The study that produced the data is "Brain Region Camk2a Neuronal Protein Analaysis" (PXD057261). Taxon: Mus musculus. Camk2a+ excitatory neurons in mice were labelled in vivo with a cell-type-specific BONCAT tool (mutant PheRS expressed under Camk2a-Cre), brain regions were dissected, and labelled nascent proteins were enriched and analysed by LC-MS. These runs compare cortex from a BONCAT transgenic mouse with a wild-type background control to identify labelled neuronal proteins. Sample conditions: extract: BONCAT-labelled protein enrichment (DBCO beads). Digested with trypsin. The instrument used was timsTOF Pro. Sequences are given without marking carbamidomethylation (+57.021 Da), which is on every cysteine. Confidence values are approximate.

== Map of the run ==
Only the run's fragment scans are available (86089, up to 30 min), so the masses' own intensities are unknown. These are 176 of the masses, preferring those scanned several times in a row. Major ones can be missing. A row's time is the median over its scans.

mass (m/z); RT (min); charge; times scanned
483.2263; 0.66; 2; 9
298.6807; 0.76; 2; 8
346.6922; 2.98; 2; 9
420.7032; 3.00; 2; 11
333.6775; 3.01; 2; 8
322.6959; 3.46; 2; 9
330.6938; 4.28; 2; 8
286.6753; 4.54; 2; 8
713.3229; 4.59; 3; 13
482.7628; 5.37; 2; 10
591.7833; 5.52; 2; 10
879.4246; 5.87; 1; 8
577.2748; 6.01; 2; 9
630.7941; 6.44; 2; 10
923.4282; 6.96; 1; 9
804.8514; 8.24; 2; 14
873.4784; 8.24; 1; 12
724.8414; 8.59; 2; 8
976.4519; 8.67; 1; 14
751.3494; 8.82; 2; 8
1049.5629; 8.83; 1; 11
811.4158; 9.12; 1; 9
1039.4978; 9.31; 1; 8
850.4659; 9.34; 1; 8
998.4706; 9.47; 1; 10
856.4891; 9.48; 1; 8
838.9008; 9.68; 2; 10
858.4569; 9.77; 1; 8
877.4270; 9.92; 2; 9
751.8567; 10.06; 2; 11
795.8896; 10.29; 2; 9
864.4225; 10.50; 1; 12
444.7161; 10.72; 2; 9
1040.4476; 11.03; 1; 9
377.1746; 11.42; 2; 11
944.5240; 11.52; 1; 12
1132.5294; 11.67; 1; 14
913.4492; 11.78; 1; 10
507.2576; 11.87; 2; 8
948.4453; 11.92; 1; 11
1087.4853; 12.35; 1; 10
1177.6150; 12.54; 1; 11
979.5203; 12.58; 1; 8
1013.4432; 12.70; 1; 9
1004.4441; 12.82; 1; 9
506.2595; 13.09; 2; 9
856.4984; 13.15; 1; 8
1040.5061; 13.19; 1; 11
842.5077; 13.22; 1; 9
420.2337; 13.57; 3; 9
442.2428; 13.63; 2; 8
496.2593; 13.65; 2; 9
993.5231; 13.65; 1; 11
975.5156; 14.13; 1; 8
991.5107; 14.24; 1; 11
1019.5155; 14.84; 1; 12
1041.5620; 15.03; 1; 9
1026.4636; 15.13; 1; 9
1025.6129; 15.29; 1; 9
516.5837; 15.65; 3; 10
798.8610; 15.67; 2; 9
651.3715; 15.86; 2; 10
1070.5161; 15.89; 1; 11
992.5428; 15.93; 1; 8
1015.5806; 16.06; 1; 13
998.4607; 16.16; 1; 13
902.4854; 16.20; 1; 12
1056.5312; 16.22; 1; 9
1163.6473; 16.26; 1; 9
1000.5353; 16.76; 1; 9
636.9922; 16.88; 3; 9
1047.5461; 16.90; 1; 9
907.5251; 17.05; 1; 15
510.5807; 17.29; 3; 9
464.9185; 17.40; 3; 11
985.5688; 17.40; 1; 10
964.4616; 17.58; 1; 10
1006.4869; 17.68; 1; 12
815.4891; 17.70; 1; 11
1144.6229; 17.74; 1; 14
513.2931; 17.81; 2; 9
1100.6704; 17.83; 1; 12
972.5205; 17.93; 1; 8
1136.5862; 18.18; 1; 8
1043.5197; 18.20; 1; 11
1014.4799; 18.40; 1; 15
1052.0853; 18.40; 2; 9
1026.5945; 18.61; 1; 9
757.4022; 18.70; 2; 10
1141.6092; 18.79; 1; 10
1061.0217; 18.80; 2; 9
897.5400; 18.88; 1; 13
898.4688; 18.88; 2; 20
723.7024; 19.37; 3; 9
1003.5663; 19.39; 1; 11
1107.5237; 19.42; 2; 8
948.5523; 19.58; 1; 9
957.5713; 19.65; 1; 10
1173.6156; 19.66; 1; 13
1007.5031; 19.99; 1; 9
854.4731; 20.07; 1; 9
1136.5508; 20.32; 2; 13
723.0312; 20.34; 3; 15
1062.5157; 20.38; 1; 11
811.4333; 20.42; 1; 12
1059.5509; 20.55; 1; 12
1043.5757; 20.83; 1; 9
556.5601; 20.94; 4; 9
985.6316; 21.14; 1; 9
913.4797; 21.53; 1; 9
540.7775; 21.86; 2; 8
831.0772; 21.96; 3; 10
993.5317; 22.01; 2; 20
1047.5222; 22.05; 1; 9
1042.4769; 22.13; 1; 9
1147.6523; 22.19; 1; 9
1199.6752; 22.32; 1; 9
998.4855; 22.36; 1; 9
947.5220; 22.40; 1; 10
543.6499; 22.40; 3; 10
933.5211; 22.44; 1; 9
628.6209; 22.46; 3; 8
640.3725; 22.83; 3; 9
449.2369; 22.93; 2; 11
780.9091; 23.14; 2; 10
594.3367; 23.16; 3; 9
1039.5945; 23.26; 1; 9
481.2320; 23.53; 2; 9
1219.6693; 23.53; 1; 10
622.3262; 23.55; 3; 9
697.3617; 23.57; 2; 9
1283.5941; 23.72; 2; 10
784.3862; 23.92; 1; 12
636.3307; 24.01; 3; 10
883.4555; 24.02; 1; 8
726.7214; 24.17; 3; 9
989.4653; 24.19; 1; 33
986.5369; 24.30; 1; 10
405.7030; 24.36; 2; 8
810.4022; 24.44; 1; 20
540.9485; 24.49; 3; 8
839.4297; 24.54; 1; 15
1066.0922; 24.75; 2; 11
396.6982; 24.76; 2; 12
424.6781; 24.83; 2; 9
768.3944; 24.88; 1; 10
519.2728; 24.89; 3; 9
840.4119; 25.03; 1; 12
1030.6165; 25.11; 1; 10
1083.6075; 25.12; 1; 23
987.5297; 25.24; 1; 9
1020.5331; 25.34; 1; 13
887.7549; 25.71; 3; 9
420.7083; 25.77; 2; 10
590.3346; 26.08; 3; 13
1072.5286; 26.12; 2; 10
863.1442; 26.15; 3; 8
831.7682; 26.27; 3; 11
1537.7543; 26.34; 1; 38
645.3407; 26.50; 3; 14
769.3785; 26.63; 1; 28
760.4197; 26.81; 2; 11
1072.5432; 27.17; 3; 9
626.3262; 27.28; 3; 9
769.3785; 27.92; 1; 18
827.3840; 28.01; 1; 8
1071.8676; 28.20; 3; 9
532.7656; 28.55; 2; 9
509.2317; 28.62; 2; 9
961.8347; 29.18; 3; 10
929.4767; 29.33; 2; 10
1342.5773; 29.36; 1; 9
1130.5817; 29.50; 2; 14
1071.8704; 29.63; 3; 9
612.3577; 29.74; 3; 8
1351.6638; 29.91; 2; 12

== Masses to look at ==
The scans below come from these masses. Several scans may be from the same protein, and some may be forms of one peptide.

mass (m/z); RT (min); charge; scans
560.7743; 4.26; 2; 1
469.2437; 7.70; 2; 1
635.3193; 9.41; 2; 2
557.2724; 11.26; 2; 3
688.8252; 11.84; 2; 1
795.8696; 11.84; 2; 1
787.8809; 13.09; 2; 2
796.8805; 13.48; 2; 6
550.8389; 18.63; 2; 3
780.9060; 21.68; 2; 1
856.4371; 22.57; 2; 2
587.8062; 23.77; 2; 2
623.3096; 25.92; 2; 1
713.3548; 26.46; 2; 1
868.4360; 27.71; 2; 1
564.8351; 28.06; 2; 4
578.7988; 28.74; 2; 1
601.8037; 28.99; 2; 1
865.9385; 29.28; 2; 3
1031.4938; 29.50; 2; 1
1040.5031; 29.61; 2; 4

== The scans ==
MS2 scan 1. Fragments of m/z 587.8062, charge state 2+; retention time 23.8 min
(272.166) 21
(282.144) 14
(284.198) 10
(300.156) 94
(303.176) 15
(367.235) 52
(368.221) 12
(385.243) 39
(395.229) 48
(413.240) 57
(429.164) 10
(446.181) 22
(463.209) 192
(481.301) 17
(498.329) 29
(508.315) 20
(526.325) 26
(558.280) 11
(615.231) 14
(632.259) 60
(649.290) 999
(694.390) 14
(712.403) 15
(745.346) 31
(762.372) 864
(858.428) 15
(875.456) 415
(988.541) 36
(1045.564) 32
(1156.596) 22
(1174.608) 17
Proposed peptide: EGLLLWCQR, probability 99%
From: Alpha-actinin-1 (Actn1, Q7TPR4) (or a close relative)
Peak assignments: 303.176 (y2), 463.209 (y3), 649.290 (y4), 762.372 (y5), 875.456 (y6), 988.541 (y7), 1045.564 (y8), 300.156 (b3), 413.240 (b4), 526.325 (b5), 712.403 (b6), 446.181 (y3-17), 632.259 (y4-17), 745.346 (y5-17), 858.428 (y6-17), 282.144 (b3-18), 395.229 (b4-18), 508.315 (b5-18), 694.390 (b6-18), 385.243 (a4), 498.329 (a5), 1174.608 (p), 284.198 (int GLL)

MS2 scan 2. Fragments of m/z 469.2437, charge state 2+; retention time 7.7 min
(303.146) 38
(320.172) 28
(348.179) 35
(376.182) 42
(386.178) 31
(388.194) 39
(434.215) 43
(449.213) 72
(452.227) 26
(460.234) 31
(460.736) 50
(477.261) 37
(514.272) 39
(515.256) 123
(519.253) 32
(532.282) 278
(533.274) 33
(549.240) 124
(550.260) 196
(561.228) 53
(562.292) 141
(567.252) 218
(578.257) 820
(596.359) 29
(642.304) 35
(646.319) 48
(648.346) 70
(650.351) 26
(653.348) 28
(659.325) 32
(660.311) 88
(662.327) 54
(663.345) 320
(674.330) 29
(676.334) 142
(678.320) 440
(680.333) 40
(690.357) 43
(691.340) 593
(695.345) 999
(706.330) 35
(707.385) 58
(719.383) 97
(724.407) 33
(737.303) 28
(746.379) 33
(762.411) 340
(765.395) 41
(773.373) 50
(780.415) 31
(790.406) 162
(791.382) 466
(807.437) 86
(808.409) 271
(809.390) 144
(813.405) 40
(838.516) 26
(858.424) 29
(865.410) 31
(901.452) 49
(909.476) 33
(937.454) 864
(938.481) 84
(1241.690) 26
Proposed peptide: (fo)-TIYRNDK, probability 90%
From: Ras-related protein Rab-3A (Rab3a, P63011)
Peak assignments: 376.182 (y3), 532.282 (y4), 695.345 (y5), 348.179 (y5(2+)), 562.292 (b4), 676.334 (b5), 791.382 (b6), 514.272 (y4-18), 515.256 (y4-17), 678.320 (y5-17), 790.406 (y6-18), 388.194 (b3-18), 659.325 (b5-17), 773.373 (b6-18), 648.346 (a5), 460.234 (p-18(2+)), 460.736 (p-17(2+)), 386.178 (int RND), 434.215 (int YRN), 549.240 (int YRND)

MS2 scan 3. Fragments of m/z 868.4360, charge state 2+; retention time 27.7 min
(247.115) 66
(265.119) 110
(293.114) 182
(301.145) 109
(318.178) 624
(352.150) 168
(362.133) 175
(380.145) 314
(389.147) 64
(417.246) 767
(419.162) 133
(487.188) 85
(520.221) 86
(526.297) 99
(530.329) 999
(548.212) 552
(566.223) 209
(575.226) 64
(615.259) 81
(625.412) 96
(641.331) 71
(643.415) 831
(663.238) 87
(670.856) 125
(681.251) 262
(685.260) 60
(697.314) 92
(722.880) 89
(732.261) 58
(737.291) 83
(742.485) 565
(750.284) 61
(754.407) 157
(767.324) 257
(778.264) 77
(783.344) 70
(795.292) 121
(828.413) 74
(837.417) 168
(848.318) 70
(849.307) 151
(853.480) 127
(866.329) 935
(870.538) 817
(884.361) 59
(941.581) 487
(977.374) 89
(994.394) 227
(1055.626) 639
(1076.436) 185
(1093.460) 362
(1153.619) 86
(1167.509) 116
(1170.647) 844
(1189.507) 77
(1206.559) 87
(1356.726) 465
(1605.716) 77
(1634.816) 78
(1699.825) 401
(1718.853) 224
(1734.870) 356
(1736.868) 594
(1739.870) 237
Proposed peptide: T(fo)YSWDNAQVILVGNK, probability 35%; alternatively TYS(fo)WDNAQVILVGNK, probability 15%; alternatively (fo)-TYSWDNAQVILVGNK, probability 5%; alternatively (fo)-TYSWDNAQVLLVGNK, probability 5%
From: Ras-related protein Rab-3A (Rab3a, P63011) (or a close relative), if the peptide is right
Peak assignments, assuming the first: 318.178 (y3), 417.246 (y4), 530.329 (y5), 643.415 (y6), 742.485 (y7), 870.538 (y8), 941.581 (y9), 1055.626 (y10), 1170.647 (y11), 1356.726 (y12), 293.114 (b2), 380.145 (b3), 566.223 (b4), 681.251 (b5), 795.292 (b6), 866.329 (b7), 994.394 (b8), 1093.460 (b9), 1206.559 (b10), 1153.619 (y11-17), 362.133 (b3-18), 548.212 (b4-18), 663.238 (b5-18), 778.264 (b6-17), 848.318 (b7-18), 849.307 (b7-17), 977.374 (b8-17), 1076.436 (b9-17), 1189.507 (b10-17), 265.119 (a2), 352.150 (a3), 389.147 (int SWD)

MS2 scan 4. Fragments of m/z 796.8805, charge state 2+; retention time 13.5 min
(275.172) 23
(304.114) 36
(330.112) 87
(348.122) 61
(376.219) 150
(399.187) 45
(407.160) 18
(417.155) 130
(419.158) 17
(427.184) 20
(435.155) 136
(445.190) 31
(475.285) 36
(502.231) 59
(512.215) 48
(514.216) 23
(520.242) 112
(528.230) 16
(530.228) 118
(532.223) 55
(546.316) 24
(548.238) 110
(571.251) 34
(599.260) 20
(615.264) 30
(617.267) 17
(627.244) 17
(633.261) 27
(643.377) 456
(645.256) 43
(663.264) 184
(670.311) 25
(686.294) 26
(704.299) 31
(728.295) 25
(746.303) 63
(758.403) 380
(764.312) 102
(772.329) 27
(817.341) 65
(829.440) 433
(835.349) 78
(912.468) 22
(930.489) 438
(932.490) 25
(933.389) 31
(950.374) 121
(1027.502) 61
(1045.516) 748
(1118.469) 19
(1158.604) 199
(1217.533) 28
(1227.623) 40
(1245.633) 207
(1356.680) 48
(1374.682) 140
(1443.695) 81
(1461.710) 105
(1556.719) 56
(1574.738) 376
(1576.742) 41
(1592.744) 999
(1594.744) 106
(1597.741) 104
Proposed peptide: MSESLDTADPAVTGAK, probability 99%
From: Ras-related protein Rab-3A (Rab3a, P63011)
Peak assignments: 275.172 (y3), 376.219 (y4), 475.285 (y5), 643.377 (y7), 758.403 (y8), 829.440 (y9), 930.489 (y10), 1045.516 (y11), 1158.604 (y12), 1245.633 (y13), 1374.682 (y14), 1461.710 (y15), 348.122 (b3), 435.155 (b4), 548.238 (b5), 663.264 (b6), 764.312 (b7), 835.349 (b8), 950.374 (b9), 1118.469 (b11), 1217.533 (b12), 1027.502 (y11-18), 1227.623 (y13-18), 1443.695 (y15-18), 330.112 (b3-18), 530.228 (b5-18), 645.256 (b6-18), 746.303 (b7-18), 817.341 (b8-18), 407.160 (a4), 520.242 (a5), 1592.744 (p), 304.114 (int SES), 445.190 (int ESLD)

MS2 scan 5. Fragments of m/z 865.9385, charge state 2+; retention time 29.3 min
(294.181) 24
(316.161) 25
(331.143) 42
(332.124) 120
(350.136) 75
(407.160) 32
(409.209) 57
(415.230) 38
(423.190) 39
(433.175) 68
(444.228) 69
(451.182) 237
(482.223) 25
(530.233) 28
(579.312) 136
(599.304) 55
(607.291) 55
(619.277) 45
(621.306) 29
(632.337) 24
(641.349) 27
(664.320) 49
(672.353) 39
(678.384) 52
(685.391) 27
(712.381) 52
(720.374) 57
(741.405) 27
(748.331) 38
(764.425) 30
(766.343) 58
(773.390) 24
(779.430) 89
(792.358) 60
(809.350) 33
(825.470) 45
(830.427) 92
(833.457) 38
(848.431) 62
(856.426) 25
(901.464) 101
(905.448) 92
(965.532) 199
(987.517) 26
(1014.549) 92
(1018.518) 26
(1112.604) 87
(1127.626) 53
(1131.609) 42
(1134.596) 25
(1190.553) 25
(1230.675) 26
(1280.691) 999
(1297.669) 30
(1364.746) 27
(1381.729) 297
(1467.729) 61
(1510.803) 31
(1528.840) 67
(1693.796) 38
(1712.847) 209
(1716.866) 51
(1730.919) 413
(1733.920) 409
Proposed peptide: DSFTPAFVSTVGIDFK, probability 99%
From: Ras-related protein Rab-3A (Rab3a, P63011) (or a close relative)
Peak assignments: 294.181 (y2), 409.209 (y3), 579.312 (y5), 678.384 (y6), 779.430 (y7), 965.532 (y9), 1112.604 (y10), 1280.691 (y12), 1381.729 (y13), 350.136 (b3), 451.182 (b4), 619.277 (b6), 766.343 (b7), 632.337 (y12-17(2+)), 1510.803 (y14-18), 332.124 (b3-18), 433.175 (b4-18), 748.331 (b7-18), 423.190 (a4)

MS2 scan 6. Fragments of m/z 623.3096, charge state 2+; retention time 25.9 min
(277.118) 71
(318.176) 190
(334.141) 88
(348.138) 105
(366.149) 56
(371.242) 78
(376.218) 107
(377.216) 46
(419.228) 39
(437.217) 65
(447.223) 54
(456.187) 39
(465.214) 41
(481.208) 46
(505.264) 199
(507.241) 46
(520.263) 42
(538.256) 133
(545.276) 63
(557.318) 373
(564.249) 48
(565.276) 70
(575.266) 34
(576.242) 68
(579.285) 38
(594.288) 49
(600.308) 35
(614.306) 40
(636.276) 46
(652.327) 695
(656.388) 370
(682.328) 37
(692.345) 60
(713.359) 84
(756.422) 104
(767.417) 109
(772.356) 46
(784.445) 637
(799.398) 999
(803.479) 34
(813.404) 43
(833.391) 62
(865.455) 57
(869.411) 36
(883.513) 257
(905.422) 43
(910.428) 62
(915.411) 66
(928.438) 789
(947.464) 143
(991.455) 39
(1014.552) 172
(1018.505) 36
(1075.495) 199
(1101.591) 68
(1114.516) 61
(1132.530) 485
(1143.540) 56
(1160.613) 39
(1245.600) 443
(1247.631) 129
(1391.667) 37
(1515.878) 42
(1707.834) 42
Proposed peptide: LGFEFFEASAK, probability 99%
From: Ras-related protein Rab-3A (Rab3a, P63011) (or a close relative)
Peak assignments: 376.218 (y4), 505.264 (y5), 652.327 (y6), 799.398 (y7), 928.438 (y8), 1075.495 (y9), 538.256 (y9(2+)), 1132.530 (y10), 318.176 (b3), 447.223 (b4), 594.288 (b5), 910.428 (y8-18), 1114.516 (y10-18), 419.228 (a4), 614.306 (p-18(2+)), 277.118 (int FE), 334.141 (int GFE), 481.208 (int GFEF)

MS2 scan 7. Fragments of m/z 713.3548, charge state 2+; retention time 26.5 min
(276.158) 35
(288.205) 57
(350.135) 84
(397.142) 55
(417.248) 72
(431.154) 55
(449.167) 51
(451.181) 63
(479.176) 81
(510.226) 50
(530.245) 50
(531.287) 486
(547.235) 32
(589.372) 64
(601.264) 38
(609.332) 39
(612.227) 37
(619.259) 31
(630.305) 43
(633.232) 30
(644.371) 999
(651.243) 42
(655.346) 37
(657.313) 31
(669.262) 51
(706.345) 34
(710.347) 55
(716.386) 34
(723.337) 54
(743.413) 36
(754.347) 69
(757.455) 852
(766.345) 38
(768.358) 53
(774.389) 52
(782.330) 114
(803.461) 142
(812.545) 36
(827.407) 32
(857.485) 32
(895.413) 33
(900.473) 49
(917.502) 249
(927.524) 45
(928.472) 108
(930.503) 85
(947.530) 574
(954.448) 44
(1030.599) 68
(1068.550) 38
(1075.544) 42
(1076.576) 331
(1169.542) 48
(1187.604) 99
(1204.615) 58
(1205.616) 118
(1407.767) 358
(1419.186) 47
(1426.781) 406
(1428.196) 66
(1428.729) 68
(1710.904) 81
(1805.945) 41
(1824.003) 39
Proposed peptide: GYEEW(kyn)LLNEIR, probability 90%
From: Alpha-actinin-1 (Actn1, Q7TPR4) (or a close relative)
Peak assignments: 288.205 (y2), 417.248 (y3), 531.287 (y4), 644.371 (y5), 757.455 (y6), 947.530 (y7), 1076.576 (y8), 1205.616 (y9), 350.135 (b3), 479.176 (b4), 782.330 (b6), 895.413 (b7), 930.503 (y7-17), 1187.604 (y9-18), 651.243 (b5-18), 451.181 (a4), 431.154 (int EEW(kyn)-18), 449.167 (int EEW(kyn)), 612.227 (int YEEW(kyn))

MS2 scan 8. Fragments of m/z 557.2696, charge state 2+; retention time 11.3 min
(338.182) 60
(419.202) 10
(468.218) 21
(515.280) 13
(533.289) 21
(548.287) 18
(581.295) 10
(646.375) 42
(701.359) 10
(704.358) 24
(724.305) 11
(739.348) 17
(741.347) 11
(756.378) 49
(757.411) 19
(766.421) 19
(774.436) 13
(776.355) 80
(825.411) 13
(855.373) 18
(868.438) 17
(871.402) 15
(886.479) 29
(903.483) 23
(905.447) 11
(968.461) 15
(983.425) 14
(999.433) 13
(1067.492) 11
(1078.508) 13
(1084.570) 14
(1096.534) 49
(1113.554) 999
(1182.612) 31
Proposed peptide: LEDFRDYR, probability 90%
From: Alpha-actinin-1 (Actn1, Q7TPR4) (or a close relative)
Peak assignments: 338.182 (y2), 756.378 (y5), 871.402 (y6), 776.355 (b6), 739.348 (y5-17), 983.425 (y7-17)

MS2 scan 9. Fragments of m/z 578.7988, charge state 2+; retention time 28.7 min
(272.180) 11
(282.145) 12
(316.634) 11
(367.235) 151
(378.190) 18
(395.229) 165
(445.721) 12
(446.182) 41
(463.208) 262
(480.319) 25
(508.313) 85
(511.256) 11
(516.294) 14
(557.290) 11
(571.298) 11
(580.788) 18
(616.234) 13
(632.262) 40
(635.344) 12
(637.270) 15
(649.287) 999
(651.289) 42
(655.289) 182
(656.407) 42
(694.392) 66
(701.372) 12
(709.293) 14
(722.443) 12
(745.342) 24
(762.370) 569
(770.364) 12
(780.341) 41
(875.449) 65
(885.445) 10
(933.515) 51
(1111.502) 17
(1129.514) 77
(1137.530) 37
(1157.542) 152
Against scan 1, the neutral mass is about 18.01 Da lighter. The peaks in common include that scan's y3, y4, y5 and y6. Shifted by that mass: that scan's b3 to 282.145, b4 to 395.229, b5 to 508.313, b6 to 694.392.
Proposed peptide: (pyro)-EGLLLWCQR, probability 75%
From: Alpha-actinin-1 (Actn1, Q7TPR4) (or a close relative), if the peptide is right
Peak assignments: 463.208 (y3), 649.287 (y4), 762.370 (y5), 875.449 (y6), 282.145 (b3), 395.229 (b4), 508.313 (b5), 694.392 (b6), 446.182 (y3-17), 632.262 (y4-17), 316.634 (y4-17(2+)), 745.342 (y5-17), 367.235 (a4), 480.319 (a5)

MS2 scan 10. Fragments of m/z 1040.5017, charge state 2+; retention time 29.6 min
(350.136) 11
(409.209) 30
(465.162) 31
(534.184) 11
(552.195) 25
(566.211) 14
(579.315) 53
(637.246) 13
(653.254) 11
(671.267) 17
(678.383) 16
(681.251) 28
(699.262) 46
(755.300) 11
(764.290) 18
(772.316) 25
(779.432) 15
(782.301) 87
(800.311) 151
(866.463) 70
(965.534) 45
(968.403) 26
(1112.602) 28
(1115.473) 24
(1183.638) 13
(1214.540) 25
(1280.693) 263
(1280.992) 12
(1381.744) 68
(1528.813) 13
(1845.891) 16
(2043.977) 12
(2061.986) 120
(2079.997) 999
Compared with scan 5, the neutral mass is about 349.13 Da heavier. Shared peaks include scan 5's y3, y5, y6, y7, y9, y10, y12 and y13. Shifted by that mass: scan 5's b3 to 699.262 (b6 here), b4 to 800.311 (b7 here), b6 to 968.403 (b9 here), b7 to 1115.473 (b10 here).
Proposed peptide: YADDSFTPAFVSTVGIDFK, probability 99%
From: Ras-related protein Rab-3A (Rab3a, P63011) (or a close relative)
Peak assignments: 409.209 (y3), 579.315 (y5), 678.383 (y6), 779.432 (y7), 866.463 (y8), 965.534 (y9), 1112.602 (y10), 1183.638 (y11), 1280.693 (y12), 1381.744 (y13), 1528.813 (y14), 1845.891 (y17), 350.136 (b3), 465.162 (b4), 552.195 (b5), 699.262 (b6), 800.311 (b7), 968.403 (b9), 1115.473 (b10), 1214.540 (b11), 534.184 (b5-18), 681.251 (b6-18), 782.301 (b7-18), 671.267 (a6), 772.316 (a7), 2079.997 (p)

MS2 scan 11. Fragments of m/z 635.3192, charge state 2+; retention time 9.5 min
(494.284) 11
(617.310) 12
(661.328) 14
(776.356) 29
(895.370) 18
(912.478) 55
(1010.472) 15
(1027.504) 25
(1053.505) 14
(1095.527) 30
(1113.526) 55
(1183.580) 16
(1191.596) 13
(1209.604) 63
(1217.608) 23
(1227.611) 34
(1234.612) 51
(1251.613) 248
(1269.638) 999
Relative to scan 8, this peptide measures about 156.10 Da heavier. Recurring here: that scan's b6. Moved by the same mass: scan 8's y2 to 494.284 (y3 here), y5 to 912.478 (y6 here), y6 to 1027.504 (y7 here).
Proposed peptide: LEDFRDYRR, probability 90%
From: Alpha-actinin-1 (Actn1, Q7TPR4) (or a close relative)
Peak assignments: 494.284 (y3), 912.478 (y6), 1027.504 (y7), 661.328 (b5), 776.356 (b6), 1095.527 (b8), 1010.472 (y7-17), 1269.638 (p)

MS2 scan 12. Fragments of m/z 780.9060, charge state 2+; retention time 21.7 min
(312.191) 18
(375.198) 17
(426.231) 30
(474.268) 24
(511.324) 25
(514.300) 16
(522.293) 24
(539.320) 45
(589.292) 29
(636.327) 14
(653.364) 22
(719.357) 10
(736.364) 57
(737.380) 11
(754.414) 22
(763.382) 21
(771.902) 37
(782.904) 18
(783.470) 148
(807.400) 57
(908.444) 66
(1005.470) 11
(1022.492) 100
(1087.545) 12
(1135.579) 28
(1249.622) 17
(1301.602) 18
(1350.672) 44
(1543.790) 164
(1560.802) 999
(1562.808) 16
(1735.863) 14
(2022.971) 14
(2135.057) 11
Proposed peptide: PLTNLNTAFDVAER, probability 99%
From: Alpha-actinin-1 (Actn1, Q7TPR4)
Peak assignments: 375.198 (y3), 474.268 (y4), 589.292 (y5), 736.364 (y6), 807.400 (y7), 908.444 (y8), 1022.492 (y9), 1135.579 (y10), 1249.622 (y11), 1350.672 (y12), 312.191 (b3), 426.231 (b4), 539.320 (b5), 653.364 (b6), 754.414 (b7), 1087.545 (b10), 1005.470 (y9-17), 522.293 (b5-17), 737.380 (b7-17), 511.324 (a5), 771.902 (p-18(2+)), 1560.802 (p)

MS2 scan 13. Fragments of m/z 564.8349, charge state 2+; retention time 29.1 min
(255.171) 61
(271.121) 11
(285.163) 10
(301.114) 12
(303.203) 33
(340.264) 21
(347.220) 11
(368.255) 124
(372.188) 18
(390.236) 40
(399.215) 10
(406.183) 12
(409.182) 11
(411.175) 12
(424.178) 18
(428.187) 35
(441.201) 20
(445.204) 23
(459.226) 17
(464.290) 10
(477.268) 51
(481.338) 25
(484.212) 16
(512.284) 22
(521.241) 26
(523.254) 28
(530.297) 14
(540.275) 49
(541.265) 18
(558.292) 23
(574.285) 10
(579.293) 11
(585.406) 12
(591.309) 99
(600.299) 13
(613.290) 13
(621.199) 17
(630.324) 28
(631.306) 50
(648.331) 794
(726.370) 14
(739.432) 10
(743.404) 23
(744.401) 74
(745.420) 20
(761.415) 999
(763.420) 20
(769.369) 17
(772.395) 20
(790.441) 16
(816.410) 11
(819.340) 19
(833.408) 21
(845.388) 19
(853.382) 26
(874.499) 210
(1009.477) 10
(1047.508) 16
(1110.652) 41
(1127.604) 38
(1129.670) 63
Proposed peptide: (fo)-LLLIGNSSVGK, probability 40%; alternatively (fo)-ILIIGNSSVGK, probability 40%; alternatively (fo)-LLIIGNSSVGK, probability 10%
From: Ras-related protein Rab-3A (Rab3a, P63011) (or a close relative)
Peak assignments, assuming the first: 303.203 (y3), 390.236 (y4), 477.268 (y5), 591.309 (y6), 648.331 (y7), 761.415 (y8), 874.499 (y9), 255.171 (b2), 368.255 (b3), 481.338 (b4), 739.432 (b7), 574.285 (y6-17), 630.324 (y7-18), 631.306 (y7-17), 743.404 (y8-18), 372.188 (int IGNS)

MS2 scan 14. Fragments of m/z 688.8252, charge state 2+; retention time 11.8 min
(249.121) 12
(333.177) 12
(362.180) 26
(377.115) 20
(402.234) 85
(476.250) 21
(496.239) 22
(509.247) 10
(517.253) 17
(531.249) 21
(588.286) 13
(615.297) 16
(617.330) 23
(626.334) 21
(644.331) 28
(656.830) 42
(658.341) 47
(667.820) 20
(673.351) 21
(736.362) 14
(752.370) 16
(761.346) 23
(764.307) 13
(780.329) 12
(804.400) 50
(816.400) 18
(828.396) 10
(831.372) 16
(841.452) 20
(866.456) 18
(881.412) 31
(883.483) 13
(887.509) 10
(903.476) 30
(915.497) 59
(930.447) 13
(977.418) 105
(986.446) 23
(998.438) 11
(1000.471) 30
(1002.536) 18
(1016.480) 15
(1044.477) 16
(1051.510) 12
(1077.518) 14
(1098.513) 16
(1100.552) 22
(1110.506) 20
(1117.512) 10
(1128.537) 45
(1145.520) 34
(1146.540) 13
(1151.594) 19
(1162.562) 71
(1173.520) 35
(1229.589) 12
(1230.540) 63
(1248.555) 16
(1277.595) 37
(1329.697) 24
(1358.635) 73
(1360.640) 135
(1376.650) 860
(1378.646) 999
Proposed peptide: FTAFREEYEGK, probability 90%
From: Cleavage stimulation factor subunit 3 (Cstf3, Q99LI7)
Peak assignments: 333.177 (y3), 496.239 (y4), 1128.537 (y9), 1229.589 (y10), 615.297 (y10(2+)), 249.121 (b2), 752.370 (b6), 881.412 (b7), 1044.477 (b8), 1173.520 (b9), 1230.540 (b10), 1110.506 (y9-18), 1016.480 (a8), 1145.520 (a9), 1376.650 (p)

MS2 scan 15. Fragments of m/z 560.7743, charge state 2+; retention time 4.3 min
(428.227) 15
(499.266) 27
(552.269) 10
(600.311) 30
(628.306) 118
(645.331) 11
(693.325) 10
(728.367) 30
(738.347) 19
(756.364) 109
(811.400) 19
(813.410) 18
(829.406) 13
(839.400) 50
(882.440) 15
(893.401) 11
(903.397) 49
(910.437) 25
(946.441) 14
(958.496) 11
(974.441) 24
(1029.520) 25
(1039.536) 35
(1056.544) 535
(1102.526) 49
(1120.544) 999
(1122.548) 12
Proposed peptide: ARAEAEQM(ox)AK, probability 99%
From: Flotillin-1 (Flot1, O08917)
Peak assignments: 693.325 (y6), 893.401 (y8), 428.227 (b4), 499.266 (b5), 628.306 (b6), 756.364 (b7), 903.397 (b8), 974.441 (b9), 829.406 (y8-64), 738.347 (b7-18), 839.400 (b8-64), 910.437 (b9-64), 600.311 (a6), 728.367 (a7), 946.441 (a9), 552.269 (p-17(2+)), 1120.544 (p)

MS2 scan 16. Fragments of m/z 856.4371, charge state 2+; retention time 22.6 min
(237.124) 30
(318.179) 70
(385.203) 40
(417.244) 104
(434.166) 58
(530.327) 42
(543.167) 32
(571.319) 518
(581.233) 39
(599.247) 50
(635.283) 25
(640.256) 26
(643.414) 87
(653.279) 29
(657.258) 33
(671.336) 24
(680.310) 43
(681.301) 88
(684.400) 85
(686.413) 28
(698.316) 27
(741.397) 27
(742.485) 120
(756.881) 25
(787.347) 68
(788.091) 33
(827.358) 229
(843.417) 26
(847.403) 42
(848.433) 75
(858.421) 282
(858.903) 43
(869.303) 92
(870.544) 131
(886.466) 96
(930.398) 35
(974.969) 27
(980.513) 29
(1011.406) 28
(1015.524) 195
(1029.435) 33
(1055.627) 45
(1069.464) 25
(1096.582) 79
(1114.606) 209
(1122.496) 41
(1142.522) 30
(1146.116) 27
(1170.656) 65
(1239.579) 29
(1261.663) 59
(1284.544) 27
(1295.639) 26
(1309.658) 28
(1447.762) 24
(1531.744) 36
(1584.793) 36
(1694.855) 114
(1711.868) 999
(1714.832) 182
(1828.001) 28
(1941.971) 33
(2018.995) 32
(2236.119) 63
Proposed peptide: TYSW(kyn)DNAQVILVGNK, probability 20%; alternatively TYSW(kyn)DNAQVLLVGNK, probability 20%
From: Ras-related protein Rab-3A (Rab3a, P63011) (or a close relative), if the peptide is right
Peak assignments, assuming the first: 318.179 (y3), 417.244 (y4), 530.327 (y5), 643.414 (y6), 742.485 (y7), 870.544 (y8), 1055.627 (y10), 1170.656 (y11), 1447.762 (y13), 657.258 (b5), 1069.464 (b9), 1295.639 (b11), 237.124 (a2), 1711.868 (p)

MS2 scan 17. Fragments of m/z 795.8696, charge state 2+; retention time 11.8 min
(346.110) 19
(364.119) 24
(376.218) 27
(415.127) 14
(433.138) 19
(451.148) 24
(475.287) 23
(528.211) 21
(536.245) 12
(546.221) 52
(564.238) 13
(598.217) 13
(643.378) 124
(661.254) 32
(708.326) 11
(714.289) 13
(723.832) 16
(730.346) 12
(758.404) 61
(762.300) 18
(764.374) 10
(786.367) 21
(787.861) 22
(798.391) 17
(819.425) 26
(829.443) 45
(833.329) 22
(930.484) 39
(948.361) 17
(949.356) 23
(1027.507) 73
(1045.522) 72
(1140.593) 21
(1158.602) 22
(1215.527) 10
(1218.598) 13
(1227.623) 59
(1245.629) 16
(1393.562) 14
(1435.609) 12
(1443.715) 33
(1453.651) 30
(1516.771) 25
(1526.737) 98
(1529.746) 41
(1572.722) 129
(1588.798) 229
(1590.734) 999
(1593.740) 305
Against scan 4, the neutral mass is about 2.02 Da lighter. Recurring here: scan 4's y4, y5, y7, y8, y9, y10, y11 and y12. Moved by the same mass: scan 4's b4 to 433.138, b5 to 546.221, b6 to 661.254, b7 to 762.300, b8 to 833.329.
Proposed peptide: M(ox)SES(-h2o)LDTADPAVTGAK, probability 80%; alternatively M(ox)S(-h2o)ESLDTADPAVTGAK, probability 5%
From: Ras-related protein Rab-3A (Rab3a, P63011)
Peak assignments, assuming the first: 376.218 (y4), 475.287 (y5), 643.378 (y7), 758.404 (y8), 829.443 (y9), 930.484 (y10), 1045.522 (y11), 1158.602 (y12), 1227.623 (y13), 1443.715 (y15), 364.119 (b3), 433.138 (b4), 546.221 (b5), 661.254 (b6), 762.300 (b7), 833.329 (b8), 948.361 (b9), 1215.527 (b12), 1027.507 (y11-18), 1140.593 (y12-18), 346.110 (b3-18), 415.127 (b4-18), 528.211 (b5-18), 1590.734 (p)

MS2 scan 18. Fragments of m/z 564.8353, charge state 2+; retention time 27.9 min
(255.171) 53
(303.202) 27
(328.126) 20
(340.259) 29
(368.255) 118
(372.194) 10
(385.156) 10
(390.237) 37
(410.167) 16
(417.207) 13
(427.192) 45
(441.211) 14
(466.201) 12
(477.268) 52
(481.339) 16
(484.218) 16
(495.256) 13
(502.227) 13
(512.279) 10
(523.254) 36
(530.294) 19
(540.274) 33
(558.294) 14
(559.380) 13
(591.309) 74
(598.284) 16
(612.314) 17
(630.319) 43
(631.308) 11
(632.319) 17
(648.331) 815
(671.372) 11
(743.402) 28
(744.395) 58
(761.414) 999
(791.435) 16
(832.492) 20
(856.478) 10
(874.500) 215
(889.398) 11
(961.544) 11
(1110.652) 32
Proposed peptide: (fo)-LLLIGNSSVGK, probability 40%; alternatively (fo)-ILIIGNSSVGK, probability 40%; alternatively (fo)-LLIIGNSSVGK, probability 10%
From: Ras-related protein Rab-3A (Rab3a, P63011) (or a close relative)
Peak assignments, assuming the first: 303.202 (y3), 390.237 (y4), 477.268 (y5), 591.309 (y6), 648.331 (y7), 761.414 (y8), 874.500 (y9), 255.171 (b2), 368.255 (b3), 481.339 (b4), 630.319 (y7-18), 631.308 (y7-17), 743.402 (y8-18), 744.395 (y8-17), 340.259 (a3)

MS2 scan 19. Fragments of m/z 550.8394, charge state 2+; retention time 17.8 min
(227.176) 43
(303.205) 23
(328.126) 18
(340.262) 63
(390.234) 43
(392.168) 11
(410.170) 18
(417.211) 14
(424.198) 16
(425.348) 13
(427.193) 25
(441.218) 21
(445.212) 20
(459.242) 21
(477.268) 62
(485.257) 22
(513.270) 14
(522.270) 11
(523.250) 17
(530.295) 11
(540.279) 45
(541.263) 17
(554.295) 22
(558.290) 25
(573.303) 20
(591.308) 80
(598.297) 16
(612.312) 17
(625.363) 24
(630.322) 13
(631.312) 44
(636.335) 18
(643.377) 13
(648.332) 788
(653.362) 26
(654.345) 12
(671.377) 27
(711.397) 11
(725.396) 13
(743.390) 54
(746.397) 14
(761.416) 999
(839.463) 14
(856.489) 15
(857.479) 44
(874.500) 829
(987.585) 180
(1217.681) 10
Proposed peptide: LLIIGNSSVGK, probability 35%; alternatively LLLIGNSSVGK, probability 30%; alternatively ILIIGNSSVGK, probability 30%
From: Ras-related protein Rab-3A (Rab3a, P63011) (or a close relative)
Peak assignments, assuming the first: 303.205 (y3), 390.234 (y4), 477.268 (y5), 591.308 (y6), 648.332 (y7), 761.416 (y8), 874.500 (y9), 987.585 (y10), 227.176 (b2), 340.262 (b3), 573.303 (y6-18), 630.322 (y7-18), 631.312 (y7-17), 856.489 (y9-18), 857.479 (y9-17)

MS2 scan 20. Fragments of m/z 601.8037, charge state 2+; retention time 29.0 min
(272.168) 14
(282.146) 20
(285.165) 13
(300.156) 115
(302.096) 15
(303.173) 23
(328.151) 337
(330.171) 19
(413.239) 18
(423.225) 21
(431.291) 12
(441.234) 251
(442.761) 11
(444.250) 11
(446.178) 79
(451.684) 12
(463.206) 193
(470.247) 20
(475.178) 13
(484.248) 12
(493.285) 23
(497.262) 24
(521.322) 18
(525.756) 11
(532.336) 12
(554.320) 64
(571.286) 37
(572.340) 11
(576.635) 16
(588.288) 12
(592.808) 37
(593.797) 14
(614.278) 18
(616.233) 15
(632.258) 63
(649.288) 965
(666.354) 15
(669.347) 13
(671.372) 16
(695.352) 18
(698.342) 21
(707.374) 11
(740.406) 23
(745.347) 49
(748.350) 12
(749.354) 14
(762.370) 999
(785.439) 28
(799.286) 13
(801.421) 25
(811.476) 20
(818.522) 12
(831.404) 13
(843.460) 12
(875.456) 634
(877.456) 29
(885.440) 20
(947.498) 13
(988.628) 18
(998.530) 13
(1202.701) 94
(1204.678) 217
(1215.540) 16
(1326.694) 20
Relative to scan 1, this peptide measures about 28.00 Da heavier. Recurring here: scan 1's y2, y3, y4, y5 and y6. Moved by the same mass: scan 1's b3 to 328.151, b4 to 441.234, b5 to 554.320, b6 to 740.406.
Proposed peptide: (fo)-EGLLLWCQR, probability 85%
From: Alpha-actinin-1 (Actn1, Q7TPR4) (or a close relative)
Peak assignments: 303.173 (y2), 463.206 (y3), 649.288 (y4), 762.370 (y5), 875.456 (y6), 328.151 (b3), 441.234 (b4), 554.320 (b5), 740.406 (b6), 285.165 (y2-18), 446.178 (y3-17), 632.258 (y4-17), 745.347 (y5-17), 423.225 (b4-18), 300.156 (a3), 413.239 (a4), 475.178 (int WCQ)

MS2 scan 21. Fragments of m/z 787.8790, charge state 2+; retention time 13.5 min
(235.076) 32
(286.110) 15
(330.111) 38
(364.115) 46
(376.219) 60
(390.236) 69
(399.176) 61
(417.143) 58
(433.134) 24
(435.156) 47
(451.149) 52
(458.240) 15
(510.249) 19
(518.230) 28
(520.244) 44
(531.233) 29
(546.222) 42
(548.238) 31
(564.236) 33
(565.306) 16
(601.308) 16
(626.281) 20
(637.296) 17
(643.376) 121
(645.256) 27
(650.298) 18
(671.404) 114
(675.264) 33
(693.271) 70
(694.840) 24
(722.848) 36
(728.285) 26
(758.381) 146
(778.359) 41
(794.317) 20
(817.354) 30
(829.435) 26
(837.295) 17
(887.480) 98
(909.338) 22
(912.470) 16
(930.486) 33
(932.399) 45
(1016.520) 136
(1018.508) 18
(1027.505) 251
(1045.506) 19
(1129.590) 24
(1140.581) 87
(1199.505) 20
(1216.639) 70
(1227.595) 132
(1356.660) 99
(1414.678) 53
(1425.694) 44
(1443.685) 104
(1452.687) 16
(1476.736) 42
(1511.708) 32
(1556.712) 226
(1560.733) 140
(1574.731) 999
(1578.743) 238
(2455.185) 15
Relative to scan 4, this peptide measures about 18.00 Da lighter. Shared peaks include scan 4's b4, b5, y4, y7, y9 and y10. Shifted by that mass: scan 4's b6 to 645.256, b8 to 817.354, b12 to 1199.505, y11 to 1027.505, y12 to 1140.581.
Proposed peptide: MSESLD(-h2o)TADPAVTGAK, probability 85%
From: Ras-related protein Rab-3A (Rab3a, P63011)
Peak assignments: 376.219 (y4), 643.376 (y7), 829.435 (y9), 930.486 (y10), 1027.505 (y11), 1140.581 (y12), 1356.660 (y14), 1443.685 (y15), 435.156 (b4), 548.238 (b5), 645.256 (b6), 817.354 (b8), 1199.505 (b12), 912.470 (y10-18), 1425.694 (y15-18), 330.111 (b3-18), 417.143 (b4-18), 728.285 (b7-18), 520.244 (a5), 1574.731 (p)

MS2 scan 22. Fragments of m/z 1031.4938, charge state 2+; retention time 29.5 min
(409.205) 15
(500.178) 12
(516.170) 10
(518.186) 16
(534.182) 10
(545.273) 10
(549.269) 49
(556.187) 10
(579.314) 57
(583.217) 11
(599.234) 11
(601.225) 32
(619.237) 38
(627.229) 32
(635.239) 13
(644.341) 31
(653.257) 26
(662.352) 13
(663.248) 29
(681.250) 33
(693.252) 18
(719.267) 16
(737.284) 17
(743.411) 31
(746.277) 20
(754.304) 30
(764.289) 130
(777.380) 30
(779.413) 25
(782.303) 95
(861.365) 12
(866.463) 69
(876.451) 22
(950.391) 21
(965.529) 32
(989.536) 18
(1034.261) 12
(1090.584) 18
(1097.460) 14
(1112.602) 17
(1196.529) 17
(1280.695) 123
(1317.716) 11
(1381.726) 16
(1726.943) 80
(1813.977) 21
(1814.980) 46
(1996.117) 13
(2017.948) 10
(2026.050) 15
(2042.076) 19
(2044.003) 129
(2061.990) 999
Proposed peptide: YAD(-h2o)DSFTPAFVSTVGIDFK, probability 15%; alternatively YADD(-h2o)SFTPAFVSTVGIDFK, probability 15%; alternatively YADDS(-h2o)FTPAFVSTVGIDFK, probability 10%
From: Ras-related protein Rab-3A (Rab3a, P63011) (or a close relative), if the peptide is right
Peak assignments, assuming the first: 409.205 (y3), 579.314 (y5), 866.463 (y8), 965.529 (y9), 1112.602 (y10), 1280.695 (y12), 1381.726 (y13), 534.182 (b5), 681.250 (b6), 782.303 (b7), 950.391 (b9), 1097.460 (b10), 1196.529 (b11), 516.170 (b5-18), 663.248 (b6-18), 764.289 (b7-18), 653.257 (a6), 754.304 (a7), 2061.990 (p)

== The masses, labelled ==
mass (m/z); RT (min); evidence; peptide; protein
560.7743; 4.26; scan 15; ARAEAEQM(ox)AK; Flot1
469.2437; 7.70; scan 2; (fo)-TIYRNDK; Rab3a
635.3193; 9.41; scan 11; LEDFRDYRR; Actn1 (or a close relative)
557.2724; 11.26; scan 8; LEDFRDYR; Actn1 (or a close relative)
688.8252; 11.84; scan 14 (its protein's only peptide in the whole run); FTAFREEYEGK; Cstf3 (rests on one peptide)
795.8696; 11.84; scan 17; M(ox)SES(-h2o)LDTADPAVTGAK (site uncertain); Rab3a
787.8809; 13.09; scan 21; MSESLD(-h2o)TADPAVTGAK; Rab3a
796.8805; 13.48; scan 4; MSESLDTADPAVTGAK; Rab3a
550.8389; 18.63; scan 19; LLIIGNSSVGK (I or L uncertain); Rab3a (or a close relative)
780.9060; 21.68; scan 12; PLTNLNTAFDVAER; Actn1
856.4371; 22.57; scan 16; TYSW(kyn)DNAQVILVGNK (only a guess); Rab3a (or a close relative), if the peptide is right
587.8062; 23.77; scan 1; EGLLLWCQR; Actn1 (or a close relative)
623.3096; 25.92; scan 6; LGFEFFEASAK; Rab3a (or a close relative)
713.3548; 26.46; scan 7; GYEEW(kyn)LLNEIR; Actn1 (or a close relative)
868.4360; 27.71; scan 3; T(fo)YSWDNAQVILVGNK (only a guess); Rab3a (or a close relative), if the peptide is right
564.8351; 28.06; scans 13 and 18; (fo)-LLLIGNSSVGK (I or L uncertain); Rab3a (or a close relative)
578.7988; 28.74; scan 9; (pyro)-EGLLLWCQR (uncertain); Actn1 (or a close relative), if the peptide is right
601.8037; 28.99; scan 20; (fo)-EGLLLWCQR; Actn1 (or a close relative)
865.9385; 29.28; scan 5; DSFTPAFVSTVGIDFK; Rab3a (or a close relative)
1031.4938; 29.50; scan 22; YAD(-h2o)DSFTPAFVSTVGIDFK (only a guess); Rab3a (or a close relative), if the peptide is right
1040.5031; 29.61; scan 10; YADDSFTPAFVSTVGIDFK; Rab3a (or a close relative)

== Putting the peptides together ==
- Scans 1, 7, 8, 11, 12 and 20: 5 peptides of Alpha-actinin-1 (Actn1, Q7TPR4). These scans cover residues 148-156, 201-214, 313-321 and 377-387 of its 892 residues. 4 of the peptides could also come from a close relative. Scan 9 may belong here too.
- Scans 2, 4, 5, 6, 10, 13, 17, 18, 19 and 21: 7 peptides of Ras-related protein Rab-3A (Rab3a, P63011). These scans cover residues 25-35, 42-60, 63-69, 157-167 and 187-202 of its 220 residues. 5 of the peptides could also come from a close relative. Scans 3, 16 and 22 may belong here too.